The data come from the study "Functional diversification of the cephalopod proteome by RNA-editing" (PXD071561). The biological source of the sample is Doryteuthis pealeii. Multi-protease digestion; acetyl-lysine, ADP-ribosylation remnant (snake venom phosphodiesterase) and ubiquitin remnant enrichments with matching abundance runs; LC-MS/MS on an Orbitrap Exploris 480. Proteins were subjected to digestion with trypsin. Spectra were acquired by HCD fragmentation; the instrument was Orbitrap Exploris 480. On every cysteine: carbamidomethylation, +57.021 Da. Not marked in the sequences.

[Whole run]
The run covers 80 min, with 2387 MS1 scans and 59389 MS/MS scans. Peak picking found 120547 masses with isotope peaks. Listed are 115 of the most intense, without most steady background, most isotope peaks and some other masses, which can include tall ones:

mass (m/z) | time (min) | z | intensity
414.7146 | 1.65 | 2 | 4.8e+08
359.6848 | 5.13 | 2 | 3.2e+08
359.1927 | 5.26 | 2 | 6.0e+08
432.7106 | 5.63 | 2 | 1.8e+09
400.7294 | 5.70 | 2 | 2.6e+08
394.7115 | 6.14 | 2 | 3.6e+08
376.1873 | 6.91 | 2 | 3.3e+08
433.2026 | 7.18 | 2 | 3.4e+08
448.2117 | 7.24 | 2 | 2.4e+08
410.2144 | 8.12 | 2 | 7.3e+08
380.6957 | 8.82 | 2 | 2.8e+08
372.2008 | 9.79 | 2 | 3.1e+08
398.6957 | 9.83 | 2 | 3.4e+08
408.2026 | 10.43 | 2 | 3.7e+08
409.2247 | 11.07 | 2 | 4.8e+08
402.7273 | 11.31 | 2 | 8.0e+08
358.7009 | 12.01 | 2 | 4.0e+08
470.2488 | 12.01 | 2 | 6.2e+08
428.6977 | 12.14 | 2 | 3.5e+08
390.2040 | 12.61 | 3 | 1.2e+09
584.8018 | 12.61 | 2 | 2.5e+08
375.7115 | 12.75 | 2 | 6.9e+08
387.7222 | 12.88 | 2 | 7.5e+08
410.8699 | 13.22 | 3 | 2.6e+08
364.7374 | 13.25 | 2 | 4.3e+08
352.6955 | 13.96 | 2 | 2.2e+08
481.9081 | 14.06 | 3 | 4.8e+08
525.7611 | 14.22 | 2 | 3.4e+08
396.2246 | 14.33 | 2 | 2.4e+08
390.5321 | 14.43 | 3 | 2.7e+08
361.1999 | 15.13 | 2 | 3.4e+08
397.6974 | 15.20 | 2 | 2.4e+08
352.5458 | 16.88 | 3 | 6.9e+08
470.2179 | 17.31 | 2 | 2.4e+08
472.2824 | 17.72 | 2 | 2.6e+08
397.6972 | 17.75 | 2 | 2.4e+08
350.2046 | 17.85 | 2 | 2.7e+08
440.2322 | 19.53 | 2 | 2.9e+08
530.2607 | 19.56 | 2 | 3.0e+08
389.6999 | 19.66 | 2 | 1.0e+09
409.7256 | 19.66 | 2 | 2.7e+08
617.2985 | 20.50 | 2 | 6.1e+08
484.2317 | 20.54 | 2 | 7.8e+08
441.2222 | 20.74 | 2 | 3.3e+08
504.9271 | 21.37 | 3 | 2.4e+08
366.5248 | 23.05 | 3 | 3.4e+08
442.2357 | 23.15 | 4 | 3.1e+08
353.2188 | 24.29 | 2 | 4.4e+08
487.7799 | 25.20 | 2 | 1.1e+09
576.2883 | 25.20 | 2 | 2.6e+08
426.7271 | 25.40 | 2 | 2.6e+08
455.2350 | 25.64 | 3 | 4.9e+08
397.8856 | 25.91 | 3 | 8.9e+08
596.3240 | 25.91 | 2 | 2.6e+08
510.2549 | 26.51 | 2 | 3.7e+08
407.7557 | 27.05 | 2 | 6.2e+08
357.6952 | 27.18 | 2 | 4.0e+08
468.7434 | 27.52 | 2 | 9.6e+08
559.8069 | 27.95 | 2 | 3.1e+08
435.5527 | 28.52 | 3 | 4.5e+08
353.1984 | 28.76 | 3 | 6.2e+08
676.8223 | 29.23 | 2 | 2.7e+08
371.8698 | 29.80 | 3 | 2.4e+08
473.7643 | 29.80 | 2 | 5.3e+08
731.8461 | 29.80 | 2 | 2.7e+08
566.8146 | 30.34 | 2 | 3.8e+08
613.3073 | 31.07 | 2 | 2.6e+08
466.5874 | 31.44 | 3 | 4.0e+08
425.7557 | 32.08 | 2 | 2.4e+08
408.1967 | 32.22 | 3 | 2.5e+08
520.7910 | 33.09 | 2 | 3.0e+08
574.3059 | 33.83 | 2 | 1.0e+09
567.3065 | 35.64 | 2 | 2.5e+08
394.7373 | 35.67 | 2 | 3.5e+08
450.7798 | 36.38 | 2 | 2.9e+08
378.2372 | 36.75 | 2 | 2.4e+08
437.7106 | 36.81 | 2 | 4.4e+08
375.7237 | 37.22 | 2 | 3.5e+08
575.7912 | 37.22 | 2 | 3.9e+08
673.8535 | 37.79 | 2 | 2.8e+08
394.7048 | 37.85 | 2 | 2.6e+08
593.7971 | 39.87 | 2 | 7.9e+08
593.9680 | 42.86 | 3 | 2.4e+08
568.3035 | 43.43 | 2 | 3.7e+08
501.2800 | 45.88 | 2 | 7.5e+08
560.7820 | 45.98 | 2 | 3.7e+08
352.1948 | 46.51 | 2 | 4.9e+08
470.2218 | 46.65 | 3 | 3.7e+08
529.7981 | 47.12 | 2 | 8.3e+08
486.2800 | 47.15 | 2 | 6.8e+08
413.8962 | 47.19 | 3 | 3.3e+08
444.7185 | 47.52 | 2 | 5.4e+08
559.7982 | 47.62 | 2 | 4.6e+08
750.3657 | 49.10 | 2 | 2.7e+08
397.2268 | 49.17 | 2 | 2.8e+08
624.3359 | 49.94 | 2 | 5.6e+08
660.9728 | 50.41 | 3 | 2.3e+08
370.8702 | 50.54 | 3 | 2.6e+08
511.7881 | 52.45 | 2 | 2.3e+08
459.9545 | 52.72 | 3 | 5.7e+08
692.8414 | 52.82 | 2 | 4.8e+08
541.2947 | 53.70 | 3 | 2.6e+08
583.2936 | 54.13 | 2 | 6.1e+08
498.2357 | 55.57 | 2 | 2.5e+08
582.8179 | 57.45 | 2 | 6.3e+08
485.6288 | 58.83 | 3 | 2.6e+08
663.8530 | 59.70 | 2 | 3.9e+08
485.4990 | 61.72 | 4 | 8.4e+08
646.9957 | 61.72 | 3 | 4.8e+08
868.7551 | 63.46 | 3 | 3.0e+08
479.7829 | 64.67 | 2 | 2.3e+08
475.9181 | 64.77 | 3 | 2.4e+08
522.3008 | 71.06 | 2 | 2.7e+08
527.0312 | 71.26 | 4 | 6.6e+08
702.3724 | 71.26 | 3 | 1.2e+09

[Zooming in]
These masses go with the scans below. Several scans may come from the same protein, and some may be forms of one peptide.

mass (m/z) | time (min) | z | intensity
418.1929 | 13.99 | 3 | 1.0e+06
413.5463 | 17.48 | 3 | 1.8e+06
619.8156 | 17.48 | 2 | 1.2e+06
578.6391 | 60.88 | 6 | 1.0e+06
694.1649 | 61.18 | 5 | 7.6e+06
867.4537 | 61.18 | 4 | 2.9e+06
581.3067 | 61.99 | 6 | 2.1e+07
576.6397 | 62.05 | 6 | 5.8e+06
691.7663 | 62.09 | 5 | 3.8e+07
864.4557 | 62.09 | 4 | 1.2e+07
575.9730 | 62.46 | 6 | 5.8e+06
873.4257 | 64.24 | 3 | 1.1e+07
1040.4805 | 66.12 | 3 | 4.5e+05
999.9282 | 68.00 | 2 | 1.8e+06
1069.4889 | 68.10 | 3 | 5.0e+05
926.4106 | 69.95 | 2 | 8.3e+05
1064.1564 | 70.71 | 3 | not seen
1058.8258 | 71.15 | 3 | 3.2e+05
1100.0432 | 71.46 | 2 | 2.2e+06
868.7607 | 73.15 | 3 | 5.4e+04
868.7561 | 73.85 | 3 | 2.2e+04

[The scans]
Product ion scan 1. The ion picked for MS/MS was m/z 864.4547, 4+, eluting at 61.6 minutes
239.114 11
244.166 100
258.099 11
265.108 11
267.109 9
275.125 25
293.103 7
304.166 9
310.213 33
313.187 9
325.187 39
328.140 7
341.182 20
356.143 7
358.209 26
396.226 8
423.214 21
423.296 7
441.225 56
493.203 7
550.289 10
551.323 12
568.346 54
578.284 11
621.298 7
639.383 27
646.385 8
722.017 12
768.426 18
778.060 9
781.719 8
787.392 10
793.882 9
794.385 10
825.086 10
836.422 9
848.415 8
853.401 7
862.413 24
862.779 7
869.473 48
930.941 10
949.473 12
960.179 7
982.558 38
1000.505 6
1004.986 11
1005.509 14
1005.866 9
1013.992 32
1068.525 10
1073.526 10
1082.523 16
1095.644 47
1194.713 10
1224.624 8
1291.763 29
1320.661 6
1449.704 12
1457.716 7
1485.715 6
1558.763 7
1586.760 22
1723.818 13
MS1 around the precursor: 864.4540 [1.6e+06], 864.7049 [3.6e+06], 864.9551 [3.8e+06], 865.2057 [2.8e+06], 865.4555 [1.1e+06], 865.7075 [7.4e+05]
Best hit: IW[Trp->Kynurenin]HHTFYNELRVAPEEHPVLLTEAPLNPK
How sure: 0.85
Assignments:
239.114,internal HT
244.166,y2
267.109,internal EH
275.125,internal HH
304.166,b2
310.213,internal PVL
325.187,internal PLN
328.140,internal W[Trp->Kynurenin]H
341.182,y3-NH3
356.143,internal PEE
358.209,y3
396.226,internal APLN
423.214,b3-H2O
423.296,internal PVLL
441.225,b3
493.203,internal PEEH
550.289,a4
551.323,y5-NH3
568.346,y5
578.284,b4
639.383,y6
646.385,y12++
722.017,b17+++
768.426,y7
787.392,b19+++
825.086,b20+++
836.422,b13++
862.779,b21+++
869.473,y8
949.473,b15++
982.558,y9
1004.986,b16-H2O++
1013.992,b16++
1073.526,b17-H2O++
1082.523,b17++
1095.644,y10
1194.713,y11
1291.763,y12

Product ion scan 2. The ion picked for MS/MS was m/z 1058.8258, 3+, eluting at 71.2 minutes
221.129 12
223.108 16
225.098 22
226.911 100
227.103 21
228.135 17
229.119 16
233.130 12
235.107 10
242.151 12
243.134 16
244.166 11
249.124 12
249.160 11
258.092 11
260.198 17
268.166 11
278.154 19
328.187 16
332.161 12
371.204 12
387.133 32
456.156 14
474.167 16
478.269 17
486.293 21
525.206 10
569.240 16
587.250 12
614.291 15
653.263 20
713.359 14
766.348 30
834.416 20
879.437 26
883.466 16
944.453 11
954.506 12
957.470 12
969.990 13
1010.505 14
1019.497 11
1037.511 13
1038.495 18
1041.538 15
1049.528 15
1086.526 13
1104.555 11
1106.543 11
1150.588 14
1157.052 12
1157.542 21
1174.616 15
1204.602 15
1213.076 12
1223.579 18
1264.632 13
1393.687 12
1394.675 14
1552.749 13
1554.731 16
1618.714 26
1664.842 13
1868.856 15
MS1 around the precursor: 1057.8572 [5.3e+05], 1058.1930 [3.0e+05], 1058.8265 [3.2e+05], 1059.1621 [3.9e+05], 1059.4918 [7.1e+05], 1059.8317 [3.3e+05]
Best hit: CPESLFQPSFLGMESAGIHETTYNSIMK
How sure: 0.90
Assignments:
242.151,internal AGI
258.092,b2
278.154,y2
332.161,internal PSF
387.133,b3
456.156,b4-H2O
474.167,b4
478.269,y4
569.240,b5-H2O
587.250,b5
957.470,y8
1086.526,y9
1157.052,y21++
1223.579,y10
1393.687,y12
1394.675,y25++
1868.856,y17

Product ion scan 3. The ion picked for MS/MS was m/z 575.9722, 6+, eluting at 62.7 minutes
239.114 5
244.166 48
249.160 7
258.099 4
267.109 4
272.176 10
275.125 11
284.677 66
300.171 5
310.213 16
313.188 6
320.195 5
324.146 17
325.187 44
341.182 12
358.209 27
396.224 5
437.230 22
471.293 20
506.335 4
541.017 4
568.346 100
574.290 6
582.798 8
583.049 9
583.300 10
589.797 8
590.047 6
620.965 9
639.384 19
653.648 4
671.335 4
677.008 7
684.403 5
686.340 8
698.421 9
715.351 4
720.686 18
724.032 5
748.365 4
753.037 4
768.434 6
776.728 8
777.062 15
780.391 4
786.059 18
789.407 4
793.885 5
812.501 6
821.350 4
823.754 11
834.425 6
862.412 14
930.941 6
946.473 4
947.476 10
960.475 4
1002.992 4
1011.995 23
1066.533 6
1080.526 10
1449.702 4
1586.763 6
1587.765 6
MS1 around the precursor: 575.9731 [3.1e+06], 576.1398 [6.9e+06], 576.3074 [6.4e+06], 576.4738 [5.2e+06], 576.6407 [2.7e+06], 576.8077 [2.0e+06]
Against scan 1, this peptide measures about 4.00 Da lighter. The peaks in common include scan 1's y2, y3, y5 and y6. Shifted by that mass, divided by the ion's charge: scan 1's b2 to 300.171, b3 to 437.230, b4 to 574.290, b13++ to 834.425, b15++ to 947.476.
Best hit: IWHHTFYNELRVAPEEHPVLLTEAPLNPK
How sure: 0.99
Assignments:
239.114,internal HT
244.166,y2
267.109,internal EH
272.176,a2
275.125,internal HH
284.677,y5++
300.171,b2
310.213,internal PVL
320.195,y6++
324.146,internal WH
325.187,internal PLN
341.182,y3-NH3
358.209,y3
396.224,internal APLN
437.230,b3
471.293,y4
568.346,y5
574.290,b4
639.384,y6
720.686,b17+++
753.037,b18+++
786.059,b19+++
823.754,b20+++
834.425,b13++
947.476,b15++
1002.992,b16-H2O++
1011.995,b16++
1080.526,b17++

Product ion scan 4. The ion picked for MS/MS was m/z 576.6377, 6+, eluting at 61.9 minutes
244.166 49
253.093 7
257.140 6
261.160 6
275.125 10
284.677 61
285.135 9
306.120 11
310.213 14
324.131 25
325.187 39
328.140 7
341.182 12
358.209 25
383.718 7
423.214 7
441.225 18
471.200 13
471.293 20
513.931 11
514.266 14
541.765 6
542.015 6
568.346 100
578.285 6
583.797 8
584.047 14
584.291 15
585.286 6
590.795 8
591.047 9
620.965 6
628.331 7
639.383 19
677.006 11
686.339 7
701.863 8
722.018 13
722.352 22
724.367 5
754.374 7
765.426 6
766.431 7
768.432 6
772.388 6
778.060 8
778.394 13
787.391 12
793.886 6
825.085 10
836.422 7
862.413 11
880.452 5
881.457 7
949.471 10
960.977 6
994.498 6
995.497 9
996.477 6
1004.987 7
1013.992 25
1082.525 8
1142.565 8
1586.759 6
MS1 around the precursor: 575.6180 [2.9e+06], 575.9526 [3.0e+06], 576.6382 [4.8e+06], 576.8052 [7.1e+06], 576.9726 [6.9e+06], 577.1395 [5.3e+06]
The same neutral mass as scan 1, at another charge and at about the same time. Recurring here: scan 1's b17+++, b19+++, b20+++, y2, y3, y5, y6 and y7.
Best hit: IW[Trp->Kynurenin]HHTFYNELRVAPEEHPVLLTEAPLNPK
How sure: 0.85
Assignments:
244.166,y2
275.125,internal HH
284.677,y5++
310.213,internal PVL
325.187,internal PLN
328.140,internal W[Trp->Kynurenin]H
341.182,y3-NH3
358.209,y3
423.214,b3-H2O
441.225,b3
471.293,y4
568.346,y5
578.285,b4
639.383,y6
722.018,b17+++
722.352,b17+++ 13C
754.374,b18+++
768.432,y7
787.391,b19+++
825.085,b20+++
836.422,b13++
949.471,b15++
1004.987,b16-H2O++
1013.992,b16++
1082.525,b17++

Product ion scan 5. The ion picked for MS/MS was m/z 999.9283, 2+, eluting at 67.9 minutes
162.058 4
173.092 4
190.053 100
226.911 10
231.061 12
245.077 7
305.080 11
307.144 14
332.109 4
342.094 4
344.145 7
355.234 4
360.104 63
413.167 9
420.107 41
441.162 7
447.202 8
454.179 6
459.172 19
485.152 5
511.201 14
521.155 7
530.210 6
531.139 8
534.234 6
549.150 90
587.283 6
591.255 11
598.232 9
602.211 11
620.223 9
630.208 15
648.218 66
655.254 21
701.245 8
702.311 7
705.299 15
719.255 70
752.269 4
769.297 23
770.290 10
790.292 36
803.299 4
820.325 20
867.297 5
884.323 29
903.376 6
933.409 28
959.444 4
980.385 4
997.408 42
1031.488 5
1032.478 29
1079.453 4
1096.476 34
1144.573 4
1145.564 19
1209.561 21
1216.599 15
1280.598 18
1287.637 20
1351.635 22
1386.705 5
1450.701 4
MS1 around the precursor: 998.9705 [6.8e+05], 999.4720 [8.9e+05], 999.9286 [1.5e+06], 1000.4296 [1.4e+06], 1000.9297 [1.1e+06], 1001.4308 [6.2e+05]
Best hit: [Acetyl]-M[Oxidation]DDEVAALVIDNGSGM[Oxidation]CK
How sure: 0.99
Assignments:
162.058,a1
190.053,b1
231.061,internal DD
245.077,internal DE
305.080,b2
307.144,y2
342.094,internal DDE-H2O
344.145,internal DEV
355.234,internal VAAL
360.104,internal DDE
420.107,b3
447.202,y4-CH4SO
454.179,y3
459.172,internal DDEV
485.152,b4-CH4SO
511.201,y4
521.155,a4
531.139,b4-H2O
534.234,y5-CH4SO
549.150,b4
591.255,y6-CH4SO
598.232,y5
620.223,a5
630.208,b5-H2O
648.218,b5
655.254,y6
701.245,b6-H2O
705.299,y7-CH4SO
719.255,b6
752.269,y7-NH3
769.297,y7
790.292,b7
820.325,y8-CH4SO
867.297,y8-NH3
884.323,y8
903.376,b8
933.409,y9-CH4SO
980.385,y9-NH3
997.408,y9
1032.478,y10-CH4SO
1079.453,y10-NH3
1096.476,y10
1145.564,y11-CH4SO
1209.561,y11
1216.599,y12-CH4SO
1280.598,y12
1287.637,y13-CH4SO
1351.635,y13
1386.705,y14-CH4SO
1450.701,y14

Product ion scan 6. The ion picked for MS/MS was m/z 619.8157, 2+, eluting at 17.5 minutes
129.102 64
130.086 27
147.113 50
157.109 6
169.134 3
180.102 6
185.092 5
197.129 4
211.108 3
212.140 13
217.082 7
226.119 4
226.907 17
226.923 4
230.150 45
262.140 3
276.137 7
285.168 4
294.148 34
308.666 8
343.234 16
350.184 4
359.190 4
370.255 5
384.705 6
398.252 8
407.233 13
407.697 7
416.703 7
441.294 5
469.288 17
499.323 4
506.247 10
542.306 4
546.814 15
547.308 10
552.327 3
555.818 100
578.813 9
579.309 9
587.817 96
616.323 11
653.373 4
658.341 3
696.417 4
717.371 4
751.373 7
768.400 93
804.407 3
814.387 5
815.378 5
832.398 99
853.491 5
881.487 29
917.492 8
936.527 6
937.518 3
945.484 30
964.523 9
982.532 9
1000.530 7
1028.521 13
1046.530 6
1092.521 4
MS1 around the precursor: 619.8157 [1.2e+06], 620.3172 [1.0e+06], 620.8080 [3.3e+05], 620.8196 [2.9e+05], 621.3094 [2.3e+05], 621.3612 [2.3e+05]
Best hit: RQLAM[Oxidation]TDIM[Oxidation]K
How sure: 0.99
Assignments:
129.102,y1-H2O
130.086,y1-NH3
147.113,y1
230.150,y2-CH4SO
276.137,y2-H2O
285.168,b2
294.148,y2
308.666,b5++
343.234,y3-CH4SO
350.184,b6-H2O++
359.190,b6++
370.255,a3
398.252,b3
407.233,y3
407.697,b7-H2O++
416.703,b7++
441.294,a4
469.288,b4
552.327,b5-CH4SO
587.817,prec-CH4SO++
616.323,b5
653.373,b6-CH4SO
717.371,b6
768.400,b7-CH4SO
804.407,a7
814.387,b7-H2O
815.378,b7-NH3
832.398,b7
881.487,b8-CH4SO
917.492,a8
945.484,b8
1028.521,b9-CH4SO
1092.521,b9

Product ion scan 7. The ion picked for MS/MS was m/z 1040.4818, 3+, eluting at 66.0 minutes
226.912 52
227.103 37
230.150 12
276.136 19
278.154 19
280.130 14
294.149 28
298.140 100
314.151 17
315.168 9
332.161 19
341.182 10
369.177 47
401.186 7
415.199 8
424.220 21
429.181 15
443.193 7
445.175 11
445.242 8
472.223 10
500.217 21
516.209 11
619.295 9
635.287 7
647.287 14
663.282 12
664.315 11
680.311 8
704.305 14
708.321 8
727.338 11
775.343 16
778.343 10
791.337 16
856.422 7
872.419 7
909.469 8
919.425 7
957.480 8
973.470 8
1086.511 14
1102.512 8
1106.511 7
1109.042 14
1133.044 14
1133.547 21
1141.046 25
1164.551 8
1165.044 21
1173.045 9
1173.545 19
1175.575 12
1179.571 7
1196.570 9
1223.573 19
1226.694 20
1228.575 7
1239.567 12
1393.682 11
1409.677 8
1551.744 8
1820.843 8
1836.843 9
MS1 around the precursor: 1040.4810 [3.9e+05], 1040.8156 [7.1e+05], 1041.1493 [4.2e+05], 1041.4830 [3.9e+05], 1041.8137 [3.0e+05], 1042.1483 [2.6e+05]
Best hit: APEAMFQPSFLGM[Oxidation]ESAGIHETTYNSIM[Oxidation]K
How sure: 0.60
Could also be: APEAM[Oxidation]FQPSFLGM[Oxidation]ESAGIHETTYNSIMK, probability 0.25
Localization is not certain.
Assignments, taking the likeliest candidate:
230.150,y2-CH4SO
276.136,y2-H2O
280.130,b3-H2O
294.149,y2
298.140,b3
314.151,internal PSF-H2O
315.168,internal NSI
332.161,internal PSF
341.182,a4
369.177,b4
429.181,internal PEAM
445.242,internal PSFL
472.223,a5
500.217,b5
619.295,a6
647.287,b6
704.305,internal PEAMFQ
775.343,b7
872.419,y7
909.469,y8-CH4SO
973.470,y8
1102.512,y9
1106.511,b10
1141.046,y21-CH4SO++
1173.045,y21++
1173.545,y21++ 13C
1175.575,y10-CH4SO
1228.575,y22-NH3++
1239.567,y10
1409.677,y12
1836.843,y17-CH4SO

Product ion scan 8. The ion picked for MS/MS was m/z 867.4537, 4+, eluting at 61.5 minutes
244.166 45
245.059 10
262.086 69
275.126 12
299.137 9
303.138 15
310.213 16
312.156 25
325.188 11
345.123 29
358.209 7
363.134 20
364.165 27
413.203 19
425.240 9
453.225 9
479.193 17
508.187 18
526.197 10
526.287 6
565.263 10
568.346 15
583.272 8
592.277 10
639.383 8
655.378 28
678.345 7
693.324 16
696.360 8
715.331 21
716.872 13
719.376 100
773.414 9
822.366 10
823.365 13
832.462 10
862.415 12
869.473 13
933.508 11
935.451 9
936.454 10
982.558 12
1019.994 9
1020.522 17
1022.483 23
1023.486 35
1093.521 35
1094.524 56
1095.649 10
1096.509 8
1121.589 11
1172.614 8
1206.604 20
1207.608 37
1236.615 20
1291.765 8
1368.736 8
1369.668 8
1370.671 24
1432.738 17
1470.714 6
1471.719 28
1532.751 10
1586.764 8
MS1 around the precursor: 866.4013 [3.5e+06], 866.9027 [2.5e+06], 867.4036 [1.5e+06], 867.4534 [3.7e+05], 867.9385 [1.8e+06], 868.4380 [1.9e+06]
Best hit: IW[Oxidation]HHTFYNELRVAPEEHPVLLTEAPLNPK
How sure: 0.35
Assignments:
244.166,y2
358.209,y3
453.225,b3
568.346,y5
639.383,y6
869.473,y8
982.558,y9
1019.994,b16++
1095.649,y10
1291.765,y12

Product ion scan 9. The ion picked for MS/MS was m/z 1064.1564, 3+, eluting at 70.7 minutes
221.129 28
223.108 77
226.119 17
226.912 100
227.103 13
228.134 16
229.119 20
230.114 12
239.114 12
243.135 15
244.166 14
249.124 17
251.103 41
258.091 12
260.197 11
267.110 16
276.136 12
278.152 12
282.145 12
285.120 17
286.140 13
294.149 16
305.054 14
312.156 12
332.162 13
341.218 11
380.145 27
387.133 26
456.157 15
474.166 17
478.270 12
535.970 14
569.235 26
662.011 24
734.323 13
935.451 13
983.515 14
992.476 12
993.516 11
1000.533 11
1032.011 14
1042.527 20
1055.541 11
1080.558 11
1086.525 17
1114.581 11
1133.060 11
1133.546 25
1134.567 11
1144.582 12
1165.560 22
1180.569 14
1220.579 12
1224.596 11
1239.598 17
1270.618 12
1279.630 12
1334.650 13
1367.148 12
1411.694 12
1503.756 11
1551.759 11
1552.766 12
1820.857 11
Against scan 2, this peptide measures about 15.99 Da heavier. Recurring here: scan 2's b2, b3, b4, y2, y4 and y9.
Best hit: CPESLFQPSFLGM[Oxidation]ESAGIHETTYNSIMK
How sure: 0.90
Assignments:
258.091,b2
278.152,y2
387.133,b3
456.157,b4-H2O
474.166,b4
478.270,y4
569.235,b5-H2O
734.323,b6
935.451,y25+++
1086.525,y9
1220.579,y22-NH3++
1551.759,y14
1552.766,y14 13C
1820.857,y17-CH4SO

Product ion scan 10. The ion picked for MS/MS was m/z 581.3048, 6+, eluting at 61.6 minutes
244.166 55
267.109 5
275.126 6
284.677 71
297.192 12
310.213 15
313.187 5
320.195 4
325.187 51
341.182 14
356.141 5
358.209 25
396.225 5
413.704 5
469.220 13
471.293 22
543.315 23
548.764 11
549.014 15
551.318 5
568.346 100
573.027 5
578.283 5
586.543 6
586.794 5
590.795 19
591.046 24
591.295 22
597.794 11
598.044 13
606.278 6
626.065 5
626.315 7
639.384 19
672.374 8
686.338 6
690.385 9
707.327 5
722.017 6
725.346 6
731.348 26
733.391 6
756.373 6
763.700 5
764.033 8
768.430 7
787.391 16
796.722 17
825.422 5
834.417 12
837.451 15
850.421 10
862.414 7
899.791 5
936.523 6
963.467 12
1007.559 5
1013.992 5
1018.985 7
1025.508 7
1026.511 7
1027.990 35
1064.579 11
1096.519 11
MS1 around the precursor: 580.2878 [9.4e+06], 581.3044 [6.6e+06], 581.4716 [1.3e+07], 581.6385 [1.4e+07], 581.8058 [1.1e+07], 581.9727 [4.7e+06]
Against scan 3, the neutral mass is about 32.00 Da heavier. Recurring here: that scan's y2, y3, y4, y5, y5++, y6 and y6++. Moved by the same mass, divided by the ion's charge: that scan's b3 to 469.220, b4 to 606.278, b13++ to 850.421, b15++ to 963.467, b16++ to 1027.990.
Best hit: IW[Dioxidation]HHTFYNELRVAPEEHPVLLTEAPLNPK
How sure: 0.85
Assignments:
244.166,y2
267.109,internal EH
275.126,internal HH
284.677,y5++
310.213,internal PVL
320.195,y6++
325.187,internal PLN
341.182,y3-NH3
358.209,y3
396.225,internal APLN
469.220,b3
471.293,y4
551.318,y5-NH3
568.346,y5
578.283,a4
606.278,b4
639.384,y6
707.327,b5
731.348,b17+++
763.700,b18+++
764.033,b18+++ 13C
768.430,y7
796.722,b19+++
834.417,b20+++
850.421,b13++
963.467,b15++
1018.985,b16-H2O++
1027.990,b16++
1096.519,b17++

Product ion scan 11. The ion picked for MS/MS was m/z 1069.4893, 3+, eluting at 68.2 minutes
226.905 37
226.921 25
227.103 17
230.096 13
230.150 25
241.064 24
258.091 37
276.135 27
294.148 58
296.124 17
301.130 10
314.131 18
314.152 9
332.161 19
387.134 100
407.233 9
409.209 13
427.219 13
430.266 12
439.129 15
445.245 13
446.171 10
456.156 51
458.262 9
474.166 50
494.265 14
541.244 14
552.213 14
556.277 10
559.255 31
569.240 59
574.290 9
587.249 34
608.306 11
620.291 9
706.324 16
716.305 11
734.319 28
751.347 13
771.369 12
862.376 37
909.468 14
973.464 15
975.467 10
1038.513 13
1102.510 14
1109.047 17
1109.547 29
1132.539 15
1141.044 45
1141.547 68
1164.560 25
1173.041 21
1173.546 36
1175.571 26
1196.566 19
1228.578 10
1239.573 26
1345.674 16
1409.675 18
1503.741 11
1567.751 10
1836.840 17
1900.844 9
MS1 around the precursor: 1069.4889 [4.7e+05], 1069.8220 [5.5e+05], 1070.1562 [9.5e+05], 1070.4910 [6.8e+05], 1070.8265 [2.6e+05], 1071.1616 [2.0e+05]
Against scan 9, the neutral mass is about 16.00 Da heavier. The peaks in common include scan 9's b2, b3, b4 and b6. Shifted by that mass: that scan's y2 to 294.148, y4 to 494.265, y9 to 1102.510, y14 to 1567.751.
Best hit: CPESLFQPSFLGM[Oxidation]ESAGIHETTYNSIM[Oxidation]K
How sure: 0.99
Assignments:
227.103,internal PE
230.096,a2
230.150,y2-CH4SO
258.091,b2
276.135,internal FQ
294.148,y2
314.152,internal PSF-H2O
332.161,internal PSF
387.134,b3
407.233,y3
427.219,internal PESL
430.266,y4-CH4SO
445.245,internal PSFL
446.171,a4
456.156,b4-H2O
474.166,b4
494.265,y4
559.255,a5
569.240,b5-H2O
574.290,internal PESLF
587.249,b5
608.306,y5
620.291,y10++
706.324,a6
716.305,b6-H2O
734.319,b6
771.369,y6
862.376,b7
909.468,y8-CH4SO
973.464,y8
1038.513,y9-CH4SO
1102.510,y9
1141.044,y21-CH4SO++
1141.547,y21-CH4SO++ 13C
1173.041,y21++
1173.546,y21++ 13C
1175.571,y10-CH4SO
1239.573,y10
1345.674,y12-CH4SO
1409.675,y12
1503.741,y14-CH4SO
1567.751,y14
1836.840,y17-CH4SO
1900.844,y17

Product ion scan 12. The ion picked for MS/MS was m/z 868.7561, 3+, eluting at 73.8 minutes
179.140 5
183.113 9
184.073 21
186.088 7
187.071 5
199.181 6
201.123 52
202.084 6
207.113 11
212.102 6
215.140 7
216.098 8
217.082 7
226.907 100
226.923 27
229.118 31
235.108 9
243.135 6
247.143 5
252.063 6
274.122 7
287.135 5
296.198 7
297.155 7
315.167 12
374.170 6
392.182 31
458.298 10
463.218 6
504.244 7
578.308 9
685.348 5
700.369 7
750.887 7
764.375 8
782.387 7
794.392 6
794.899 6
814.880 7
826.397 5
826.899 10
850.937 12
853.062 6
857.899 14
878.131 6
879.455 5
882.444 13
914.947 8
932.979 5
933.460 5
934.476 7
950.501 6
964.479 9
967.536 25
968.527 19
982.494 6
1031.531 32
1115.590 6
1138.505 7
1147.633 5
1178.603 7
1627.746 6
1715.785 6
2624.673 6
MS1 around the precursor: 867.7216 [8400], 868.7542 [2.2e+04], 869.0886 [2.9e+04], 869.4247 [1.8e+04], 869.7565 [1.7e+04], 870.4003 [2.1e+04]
Best hit: DLYANTVLSGGSTMYPGIADRM[Oxidation]QK
How sure: 0.85
Assignments:
184.073,internal SGG-H2O
201.123,a2
202.084,internal SGG
229.118,b2
287.135,internal ANT
297.155,internal NTV-H2O
315.167,internal NTV
374.170,b3-H2O
392.182,b3
463.218,b4
578.308,y4
700.369,y6-CH4SO
764.375,y6
857.899,y16++
934.476,y8
967.536,y9-CH4SO
1031.531,y9
1627.746,y15

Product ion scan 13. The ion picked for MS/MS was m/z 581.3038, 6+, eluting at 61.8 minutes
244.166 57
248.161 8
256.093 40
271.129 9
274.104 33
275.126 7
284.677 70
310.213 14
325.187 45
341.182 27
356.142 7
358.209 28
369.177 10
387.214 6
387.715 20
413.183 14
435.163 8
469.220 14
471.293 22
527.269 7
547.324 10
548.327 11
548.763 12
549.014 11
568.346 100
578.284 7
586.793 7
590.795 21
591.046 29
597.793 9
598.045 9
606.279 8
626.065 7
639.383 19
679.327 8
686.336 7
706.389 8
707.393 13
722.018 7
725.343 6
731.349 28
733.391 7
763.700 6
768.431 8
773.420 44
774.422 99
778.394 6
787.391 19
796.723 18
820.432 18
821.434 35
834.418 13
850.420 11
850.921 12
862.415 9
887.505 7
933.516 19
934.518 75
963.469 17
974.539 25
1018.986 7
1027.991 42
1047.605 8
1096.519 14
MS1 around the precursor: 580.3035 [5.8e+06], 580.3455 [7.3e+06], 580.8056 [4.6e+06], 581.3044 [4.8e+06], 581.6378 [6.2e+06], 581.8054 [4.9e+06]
The same precursor as scan 10 and at about the same time. Recurring here: scan 10's b20+++, y2, y3, y4, y5, y5++, y6 and y7.
Best hit: IW[Dioxidation]HHTFYNELRVAPEEHPVLLTEAPLNPK
How sure: 0.85
Assignments:
244.166,y2
275.126,internal HH
284.677,y5++
310.213,internal PVL
325.187,internal PLN
341.182,y3-NH3
358.209,y3
469.220,b3
471.293,y4
548.327,y10++
568.346,y5
578.284,a4
606.279,b4
639.383,y6
731.349,b17+++
763.700,b18+++
768.431,y7
796.723,b19+++
834.418,b20+++
850.420,b13++
850.921,b13++ 13C
963.469,b15++
1018.986,b16-H2O++
1027.991,b16++
1096.519,b17++

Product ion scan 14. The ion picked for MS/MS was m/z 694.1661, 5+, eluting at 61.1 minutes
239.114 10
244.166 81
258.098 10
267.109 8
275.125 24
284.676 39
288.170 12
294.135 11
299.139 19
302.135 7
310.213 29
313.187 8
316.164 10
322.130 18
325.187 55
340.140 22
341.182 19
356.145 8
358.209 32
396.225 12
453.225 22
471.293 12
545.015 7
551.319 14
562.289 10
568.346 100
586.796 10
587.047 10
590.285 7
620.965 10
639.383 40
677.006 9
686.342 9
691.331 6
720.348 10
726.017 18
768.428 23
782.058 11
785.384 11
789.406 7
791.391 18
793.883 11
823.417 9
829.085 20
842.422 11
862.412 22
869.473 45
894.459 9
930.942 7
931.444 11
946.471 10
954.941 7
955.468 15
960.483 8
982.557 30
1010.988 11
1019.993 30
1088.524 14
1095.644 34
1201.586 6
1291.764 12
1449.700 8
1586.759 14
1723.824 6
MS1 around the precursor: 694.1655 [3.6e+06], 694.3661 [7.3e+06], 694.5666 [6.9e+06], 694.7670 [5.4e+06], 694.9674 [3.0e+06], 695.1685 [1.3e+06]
Compared with scan 3, this peptide measures about 16.00 Da heavier. The peaks in common include scan 3's y2, y3, y4, y5, y5++ and y6. Shifted by that mass, divided by the ion's charge: that scan's b3 to 453.225, b4 to 590.285, b13++ to 842.422, b15++ to 955.468, b16++ to 1019.993.
Best hit: IW[Oxidation]HHTFYNELRVAPEEHPVLLTEAPLNPK
How sure: 0.70
Assignments:
239.114,internal HT
244.166,y2
267.109,internal EH
275.125,internal HH
284.676,y5++
288.170,a2
302.135,internal TEA
310.213,internal PVL
316.164,b2
325.187,internal PLN
340.140,internal W[Oxidation]H
341.182,y3-NH3
356.145,internal PEE
358.209,y3
396.225,internal APLN
453.225,b3
471.293,y4
551.319,y5-NH3
562.289,a4
568.346,y5
590.285,b4
639.383,y6
691.331,b5
726.017,b17+++
768.428,y7
791.391,b19+++
829.085,b20+++
842.422,b13++
869.473,y8
946.471,b15-H2O++
955.468,b15++
982.557,y9
1010.988,b16-H2O++
1019.993,b16++
1088.524,b17++
1095.644,y10
1291.764,y12

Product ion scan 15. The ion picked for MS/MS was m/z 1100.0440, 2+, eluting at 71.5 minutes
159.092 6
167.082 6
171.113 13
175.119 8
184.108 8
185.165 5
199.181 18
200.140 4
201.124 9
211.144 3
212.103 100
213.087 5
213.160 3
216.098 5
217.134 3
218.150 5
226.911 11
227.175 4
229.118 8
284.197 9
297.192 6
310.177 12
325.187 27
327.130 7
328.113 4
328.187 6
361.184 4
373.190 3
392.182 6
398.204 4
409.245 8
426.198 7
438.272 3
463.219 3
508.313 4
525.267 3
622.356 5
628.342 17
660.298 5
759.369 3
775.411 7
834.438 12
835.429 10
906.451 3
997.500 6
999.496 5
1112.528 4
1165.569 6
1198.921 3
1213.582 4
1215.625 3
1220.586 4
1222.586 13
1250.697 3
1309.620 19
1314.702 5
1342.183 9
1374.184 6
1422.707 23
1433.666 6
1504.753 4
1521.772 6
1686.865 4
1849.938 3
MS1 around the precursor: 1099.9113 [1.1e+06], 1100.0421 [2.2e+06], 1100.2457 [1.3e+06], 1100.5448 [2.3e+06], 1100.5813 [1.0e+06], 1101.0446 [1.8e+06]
Best hit: DLYANTVLSGGTTMFPGIADR
How sure: 0.99
Assignments:
175.119,y1
201.124,a2
216.098,internal GGT
229.118,b2
361.184,y3
392.182,b3
463.219,b4
628.342,y6
660.298,b6-H2O
759.369,b7-H2O
775.411,y7
906.451,y8
1165.569,y11
1222.586,y12
1309.620,y13
1422.707,y14
1504.753,y15-NH3
1521.772,y15

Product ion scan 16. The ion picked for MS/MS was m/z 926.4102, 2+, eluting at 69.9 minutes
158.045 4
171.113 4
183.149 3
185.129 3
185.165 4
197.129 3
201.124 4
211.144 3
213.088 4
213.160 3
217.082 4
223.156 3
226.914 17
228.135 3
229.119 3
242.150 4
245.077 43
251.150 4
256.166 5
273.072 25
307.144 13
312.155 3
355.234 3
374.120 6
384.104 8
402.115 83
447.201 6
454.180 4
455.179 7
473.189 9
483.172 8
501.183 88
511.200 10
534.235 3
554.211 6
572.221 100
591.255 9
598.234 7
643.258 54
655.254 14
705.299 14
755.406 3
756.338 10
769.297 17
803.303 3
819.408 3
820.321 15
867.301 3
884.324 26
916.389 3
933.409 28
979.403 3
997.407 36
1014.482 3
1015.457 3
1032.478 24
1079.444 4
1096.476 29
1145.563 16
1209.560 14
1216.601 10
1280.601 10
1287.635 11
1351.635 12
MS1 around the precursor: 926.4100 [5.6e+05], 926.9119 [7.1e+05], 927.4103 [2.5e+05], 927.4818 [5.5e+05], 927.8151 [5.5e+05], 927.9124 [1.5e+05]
Against scan 5, the neutral mass is about 147.04 Da lighter. Recurring here: scan 5's y6, y7, y8, y9, y10, y11, y12 and y13. Moved by the same mass: scan 5's b2 to 158.045 (b1 here), b3 to 273.072 (b2 here), b4 to 402.115 (b3 here), b5 to 501.183 (b4 here), b6 to 572.221 (b5 here).
Best hit: [Acetyl]-DDEVAALVIDNGSGM[Oxidation]CK
How sure: 0.99
Assignments:
158.045,b1
171.113,internal VA
185.129,internal AL
185.165,internal LV-CO
201.124,internal EV-CO
213.160,internal LV
229.119,internal EV
242.150,internal VAA
245.077,a2
256.166,internal AAL
273.072,b2
307.144,y2
355.234,internal VAAL
374.120,a3
384.104,b3-H2O
402.115,b3
447.201,y4-CH4SO
454.180,y3
473.189,a4
483.172,b4-H2O
501.183,b4
511.200,y4
534.235,y5-CH4SO
554.211,b5-H2O
572.221,b5
591.255,y6-CH4SO
598.234,y5
643.258,b6
655.254,y6
705.299,y7-CH4SO
756.338,b7
769.297,y7
820.321,y8-CH4SO
867.301,y8-NH3
884.324,y8
933.409,y9-CH4SO
979.403,y9-H2O
997.407,y9
1032.478,y10-CH4SO
1079.444,y10-NH3
1096.476,y10
1145.563,y11-CH4SO
1209.560,y11
1216.601,y12-CH4SO
1280.601,y12
1287.635,y13-CH4SO
1351.635,y13

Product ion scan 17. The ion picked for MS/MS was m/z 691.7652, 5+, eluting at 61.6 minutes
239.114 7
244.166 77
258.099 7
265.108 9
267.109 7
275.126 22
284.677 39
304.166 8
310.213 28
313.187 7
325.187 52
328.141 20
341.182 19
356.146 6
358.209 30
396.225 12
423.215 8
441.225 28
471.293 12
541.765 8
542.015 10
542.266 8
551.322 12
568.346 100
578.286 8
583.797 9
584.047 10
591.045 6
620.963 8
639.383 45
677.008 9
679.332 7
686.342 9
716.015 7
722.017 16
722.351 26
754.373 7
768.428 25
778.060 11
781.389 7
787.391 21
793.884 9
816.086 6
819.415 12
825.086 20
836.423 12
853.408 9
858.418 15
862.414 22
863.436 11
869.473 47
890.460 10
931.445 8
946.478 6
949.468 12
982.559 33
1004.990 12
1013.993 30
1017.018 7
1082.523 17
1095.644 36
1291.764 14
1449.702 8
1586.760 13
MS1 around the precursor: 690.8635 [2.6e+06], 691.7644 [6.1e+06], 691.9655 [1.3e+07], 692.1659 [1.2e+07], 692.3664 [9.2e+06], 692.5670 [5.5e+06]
The same neutral mass as scan 1, at another charge and at about the same time. The peaks in common include that scan's y3, y5, y6, y7, y8, y9, y10 and y12.
Best hit: IW[Trp->Kynurenin]HHTFYNELRVAPEEHPVLLTEAPLNPK
How sure: 0.85
Assignments:
239.114,internal HT
244.166,y2
267.109,internal EH
275.126,internal HH
284.677,y5++
304.166,b2
310.213,internal PVL
325.187,internal PLN
328.141,internal W[Trp->Kynurenin]H
341.182,y3-NH3
356.146,internal PEE
358.209,y3
396.225,internal APLN
423.215,b3-H2O
441.225,b3
471.293,y4
551.322,y5-NH3
568.346,y5
578.286,b4
639.383,y6
679.332,b5
722.017,b17+++
722.351,b17+++ 13C
754.373,b18+++
768.428,y7
787.391,b19+++
825.086,b20+++
836.423,b13++
869.473,y8
949.468,b15++
982.559,y9
1004.990,b16-H2O++
1013.993,b16++
1082.523,b17++
1095.644,y10
1291.764,y12

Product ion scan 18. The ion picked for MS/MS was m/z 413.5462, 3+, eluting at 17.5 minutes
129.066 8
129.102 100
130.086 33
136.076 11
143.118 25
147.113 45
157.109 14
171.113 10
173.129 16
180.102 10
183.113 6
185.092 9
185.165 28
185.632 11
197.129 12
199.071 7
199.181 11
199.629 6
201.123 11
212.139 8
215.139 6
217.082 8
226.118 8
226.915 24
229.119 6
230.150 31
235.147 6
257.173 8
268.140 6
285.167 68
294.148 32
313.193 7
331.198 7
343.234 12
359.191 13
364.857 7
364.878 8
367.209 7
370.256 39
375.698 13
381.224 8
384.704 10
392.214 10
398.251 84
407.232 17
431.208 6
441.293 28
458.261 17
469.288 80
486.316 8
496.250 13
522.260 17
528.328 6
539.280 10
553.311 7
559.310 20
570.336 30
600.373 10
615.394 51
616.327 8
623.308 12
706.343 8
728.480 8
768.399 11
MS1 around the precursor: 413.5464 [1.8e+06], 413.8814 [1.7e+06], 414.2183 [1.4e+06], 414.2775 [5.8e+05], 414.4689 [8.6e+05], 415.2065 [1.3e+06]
Same neutral mass as scan 6, in a different charge state and at about the same time. Recurring here: that scan's b2, b3, b4, b5, b6++, y1, y2 and y3.
Best hit: RQLAM[Oxidation]TDIM[Oxidation]K
How sure: 0.99
Assignments:
129.102,y1-H2O
130.086,y1-NH3
147.113,y1
199.071,internal TD-H2O
199.629,b3++
201.123,internal DI-CO
217.082,internal TD
229.119,internal DI
230.150,y2-CH4SO
235.147,b4++
257.173,a2
268.140,b2-NH3
285.167,b2
294.148,y2
343.234,y3-CH4SO
359.191,b6++
370.256,a3
381.224,b3-NH3
392.214,prec-CH4SO+++
398.251,b3
407.232,y3
441.293,a4
458.261,y4-CH4SO
469.288,b4
522.260,y4
559.310,y5-CH4SO
616.327,b5
623.308,y5
706.343,y6-CH4SO
768.399,b7-CH4SO

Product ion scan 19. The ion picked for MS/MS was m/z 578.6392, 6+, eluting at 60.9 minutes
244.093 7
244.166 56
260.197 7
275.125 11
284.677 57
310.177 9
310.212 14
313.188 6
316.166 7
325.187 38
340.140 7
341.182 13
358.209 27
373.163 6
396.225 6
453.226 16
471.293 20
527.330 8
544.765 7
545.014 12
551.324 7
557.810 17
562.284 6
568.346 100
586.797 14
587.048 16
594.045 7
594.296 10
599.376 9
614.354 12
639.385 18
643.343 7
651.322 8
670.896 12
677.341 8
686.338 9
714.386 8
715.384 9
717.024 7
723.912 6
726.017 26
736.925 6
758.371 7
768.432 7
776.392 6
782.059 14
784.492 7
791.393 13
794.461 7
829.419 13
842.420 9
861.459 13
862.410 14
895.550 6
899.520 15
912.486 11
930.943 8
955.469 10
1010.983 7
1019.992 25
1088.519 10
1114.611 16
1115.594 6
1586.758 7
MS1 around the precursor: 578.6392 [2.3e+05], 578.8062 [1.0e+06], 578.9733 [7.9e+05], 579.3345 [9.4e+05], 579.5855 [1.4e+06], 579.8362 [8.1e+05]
Against scan 3, this peptide measures about 16.00 Da heavier. Shared peaks include that scan's y2, y3, y4, y5, y5++ and y6. Moved by the same mass, divided by the ion's charge: that scan's b2 to 316.166, b3 to 453.226, b13++ to 842.420, b15++ to 955.469, b16++ to 1019.992.
Best hit: IW[Oxidation]HHTFYNELRVAPEEHPVLLTEAPLNPK
How sure: 0.70
Assignments:
244.093,internal NE
244.166,y2
275.125,internal HH
284.677,y5++
310.212,internal PVL
316.166,b2
325.187,internal PLN
340.140,internal W[Oxidation]H
341.182,y3-NH3
358.209,y3
396.225,internal APLN
453.226,b3
471.293,y4
551.324,y5-NH3
568.346,y5
594.296,b14+++
639.385,y6
726.017,b17+++
758.371,b18+++
768.432,y7
791.393,b19+++
842.420,b13++
955.469,b15++
1010.983,b16-H2O++
1019.992,b16++
1088.519,b17++

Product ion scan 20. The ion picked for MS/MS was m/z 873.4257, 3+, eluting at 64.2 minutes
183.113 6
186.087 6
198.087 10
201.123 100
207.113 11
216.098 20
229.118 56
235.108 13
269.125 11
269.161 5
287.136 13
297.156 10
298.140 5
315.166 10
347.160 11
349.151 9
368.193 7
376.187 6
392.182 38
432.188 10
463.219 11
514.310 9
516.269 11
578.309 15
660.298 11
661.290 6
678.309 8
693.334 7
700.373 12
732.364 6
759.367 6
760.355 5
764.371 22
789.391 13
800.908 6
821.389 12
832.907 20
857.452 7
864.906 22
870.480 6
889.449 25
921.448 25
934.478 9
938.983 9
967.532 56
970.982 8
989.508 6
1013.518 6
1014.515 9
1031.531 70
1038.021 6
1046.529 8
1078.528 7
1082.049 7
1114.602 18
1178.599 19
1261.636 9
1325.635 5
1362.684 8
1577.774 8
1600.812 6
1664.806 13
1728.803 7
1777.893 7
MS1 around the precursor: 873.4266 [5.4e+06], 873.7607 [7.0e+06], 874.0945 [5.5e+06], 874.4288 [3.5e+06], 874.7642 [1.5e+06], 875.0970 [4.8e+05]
Best hit: no peptide assigned

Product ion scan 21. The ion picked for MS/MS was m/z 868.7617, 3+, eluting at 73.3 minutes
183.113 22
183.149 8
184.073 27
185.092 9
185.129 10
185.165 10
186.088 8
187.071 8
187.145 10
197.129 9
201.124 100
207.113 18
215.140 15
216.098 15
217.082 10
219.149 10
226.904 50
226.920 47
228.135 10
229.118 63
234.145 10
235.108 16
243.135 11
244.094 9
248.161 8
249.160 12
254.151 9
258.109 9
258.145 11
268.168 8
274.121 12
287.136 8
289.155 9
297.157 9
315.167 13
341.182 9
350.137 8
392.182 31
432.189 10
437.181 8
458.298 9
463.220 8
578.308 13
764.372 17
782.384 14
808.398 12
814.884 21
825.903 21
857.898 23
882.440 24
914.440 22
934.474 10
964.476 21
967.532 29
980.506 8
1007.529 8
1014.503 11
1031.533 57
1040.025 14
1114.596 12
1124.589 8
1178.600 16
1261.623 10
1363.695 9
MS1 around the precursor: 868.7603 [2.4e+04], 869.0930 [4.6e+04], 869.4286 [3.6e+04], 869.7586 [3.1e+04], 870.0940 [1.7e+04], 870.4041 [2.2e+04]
Best hit: DLYANTVLSGGTTMFPGIADRM[Oxidation]QK selected as M+2
How sure: 0.55
Could also be: DLYANTVLSGGSTMYPGIADRM[Oxidation]QK, probability 0.35
The fragments do not clearly separate these candidates.
Assignments, taking the likeliest candidate:
201.124,a2
216.098,internal GGT
229.118,b2
258.145,y2-NH3
268.168,internal PGI
287.136,internal ANT
297.157,internal NTV-H2O
315.167,internal NTV
392.182,b3
463.220,b4
578.308,y4
764.372,y6
934.474,y8
967.532,y9-CH4SO
1014.503,y9-NH3
1031.533,y9
1114.596,y10-CH4SO
1178.600,y10

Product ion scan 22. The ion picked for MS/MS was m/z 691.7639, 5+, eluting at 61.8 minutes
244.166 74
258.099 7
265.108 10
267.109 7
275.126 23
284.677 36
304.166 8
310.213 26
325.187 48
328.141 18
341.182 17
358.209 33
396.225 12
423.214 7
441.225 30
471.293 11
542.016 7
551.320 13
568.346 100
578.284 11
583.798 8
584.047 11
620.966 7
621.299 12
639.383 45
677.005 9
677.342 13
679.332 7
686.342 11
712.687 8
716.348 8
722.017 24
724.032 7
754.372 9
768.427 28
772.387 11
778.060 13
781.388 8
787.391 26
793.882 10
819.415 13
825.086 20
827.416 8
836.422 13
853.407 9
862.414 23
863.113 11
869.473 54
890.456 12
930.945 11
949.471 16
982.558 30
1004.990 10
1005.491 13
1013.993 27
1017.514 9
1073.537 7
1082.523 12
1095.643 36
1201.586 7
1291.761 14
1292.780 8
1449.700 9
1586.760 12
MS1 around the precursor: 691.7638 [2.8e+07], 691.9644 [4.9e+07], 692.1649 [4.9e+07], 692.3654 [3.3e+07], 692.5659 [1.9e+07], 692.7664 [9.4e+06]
The same neutral mass as scan 4, in a different charge state and at about the same time. Shared peaks include scan 4's b20+++, y2, y3, y4, y5, y5++, y6 and y7.
Best hit: IW[Trp->Kynurenin]HHTFYNELRVAPEEHPVLLTEAPLNPK
How sure: 0.85
Assignments:
244.166,y2
267.109,internal EH
275.126,internal HH
284.677,y5++
304.166,b2
310.213,internal PVL
325.187,internal PLN
328.141,internal W[Trp->Kynurenin]H
341.182,y3-NH3
358.209,y3
396.225,internal APLN
423.214,b3-H2O
441.225,b3
471.293,y4
551.320,y5-NH3
568.346,y5
578.284,b4
639.383,y6
679.332,b5
722.017,b17+++
754.372,b18+++
768.427,y7
787.391,b19+++
825.086,b20+++
827.416,b13-H2O++
836.422,b13++
869.473,y8
949.471,b15++
982.558,y9
1004.990,b16-H2O++
1005.491,b16-H2O++ 13C
1013.993,b16++
1082.523,b17++
1095.643,y10
1291.761,y12

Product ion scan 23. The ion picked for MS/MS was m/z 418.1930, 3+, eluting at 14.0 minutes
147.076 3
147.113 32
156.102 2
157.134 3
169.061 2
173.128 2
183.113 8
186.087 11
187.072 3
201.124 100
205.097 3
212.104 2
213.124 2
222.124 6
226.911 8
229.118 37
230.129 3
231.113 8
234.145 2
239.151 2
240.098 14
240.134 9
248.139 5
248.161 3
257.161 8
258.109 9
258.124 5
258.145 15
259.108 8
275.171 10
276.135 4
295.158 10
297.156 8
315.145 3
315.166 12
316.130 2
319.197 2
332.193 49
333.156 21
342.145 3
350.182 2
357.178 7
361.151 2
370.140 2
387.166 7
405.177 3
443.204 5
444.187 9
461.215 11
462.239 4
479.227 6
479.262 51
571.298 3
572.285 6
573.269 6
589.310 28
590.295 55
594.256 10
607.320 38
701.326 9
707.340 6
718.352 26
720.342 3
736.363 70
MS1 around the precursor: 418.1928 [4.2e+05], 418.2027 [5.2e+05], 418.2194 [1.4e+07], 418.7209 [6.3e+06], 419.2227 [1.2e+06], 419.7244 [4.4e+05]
Best hit: unknown

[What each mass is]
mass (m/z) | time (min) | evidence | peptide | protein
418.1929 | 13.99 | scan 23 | no label | -
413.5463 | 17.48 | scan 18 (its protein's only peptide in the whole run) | RQLAM[Oxidation]TDIM[Oxidation]K | Visual GTP-binding protein gamma subunit (Q6TW98) (rests on one peptide)
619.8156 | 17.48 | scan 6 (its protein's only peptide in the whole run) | RQLAM[Oxidation]TDIM[Oxidation]K | Visual GTP-binding protein gamma subunit (Q6TW98) (rests on one peptide)
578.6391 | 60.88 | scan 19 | IW[Oxidation]HHTFYNELRVAPEEHPVLLTEAPLNPK (uncertain) | Beta actin (A4D0I0), if the peptide is right
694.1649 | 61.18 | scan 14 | IW[Oxidation]HHTFYNELRVAPEEHPVLLTEAPLNPK (uncertain) | Beta actin (A4D0I0), if the peptide is right
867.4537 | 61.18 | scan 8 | IW[Oxidation]HHTFYNELRVAPEEHPVLLTEAPLNPK (only a guess) | Beta actin (A4D0I0), if the peptide is right
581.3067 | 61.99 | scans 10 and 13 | IW[Dioxidation]HHTFYNELRVAPEEHPVLLTEAPLNPK | Beta actin (A4D0I0)
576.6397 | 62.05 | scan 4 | IW[Trp->Kynurenin]HHTFYNELRVAPEEHPVLLTEAPLNPK | Beta actin (A4D0I0)
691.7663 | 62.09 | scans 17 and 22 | IW[Trp->Kynurenin]HHTFYNELRVAPEEHPVLLTEAPLNPK | Beta actin (A4D0I0)
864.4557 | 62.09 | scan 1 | IW[Trp->Kynurenin]HHTFYNELRVAPEEHPVLLTEAPLNPK | Beta actin (A4D0I0)
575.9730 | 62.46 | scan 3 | IWHHTFYNELRVAPEEHPVLLTEAPLNPK | Beta actin (A4D0I0)
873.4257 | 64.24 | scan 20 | no label | -
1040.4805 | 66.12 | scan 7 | APEAMFQPSFLGM[Oxidation]ESAGIHETTYNSIM[Oxidation]K (site uncertain) | a variant or close relative of Beta actin (A4D0I0)
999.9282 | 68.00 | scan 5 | [Acetyl]-M[Oxidation]DDEVAALVIDNGSGM[Oxidation]CK | Beta actin (A4D0I0)
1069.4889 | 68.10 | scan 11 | CPESLFQPSFLGM[Oxidation]ESAGIHETTYNSIM[Oxidation]K | a variant or close relative of Beta actin (A4D0I0)
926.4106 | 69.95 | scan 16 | [Acetyl]-DDEVAALVIDNGSGM[Oxidation]CK | Beta actin (A4D0I0)
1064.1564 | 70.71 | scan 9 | CPESLFQPSFLGM[Oxidation]ESAGIHETTYNSIMK | a variant or close relative of Beta actin (A4D0I0)
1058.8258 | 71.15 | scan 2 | CPESLFQPSFLGMESAGIHETTYNSIMK | a variant or close relative of Beta actin (A4D0I0)
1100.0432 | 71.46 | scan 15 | DLYANTVLSGGTTMFPGIADR | a variant or close relative of Beta actin (A4D0I0)
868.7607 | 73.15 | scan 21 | DLYANTVLSGGTTMFPGIADRM[Oxidation]QK selected as M+2 (uncertain) | a variant or close relative of Beta actin (A4D0I0), if the peptide is right
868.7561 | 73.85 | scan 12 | DLYANTVLSGGSTMYPGIADRM[Oxidation]QK | -

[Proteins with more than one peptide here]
- Scans 1, 2, 3, 4, 5, 7, 9, 10, 11, 13, 15, 16, 17 and 22: 6 peptides of Beta actin (A4D0I0, Doryteuthis pealeii) or of its close relatives. Scans 8, 14, 19 and 21 may belong here too.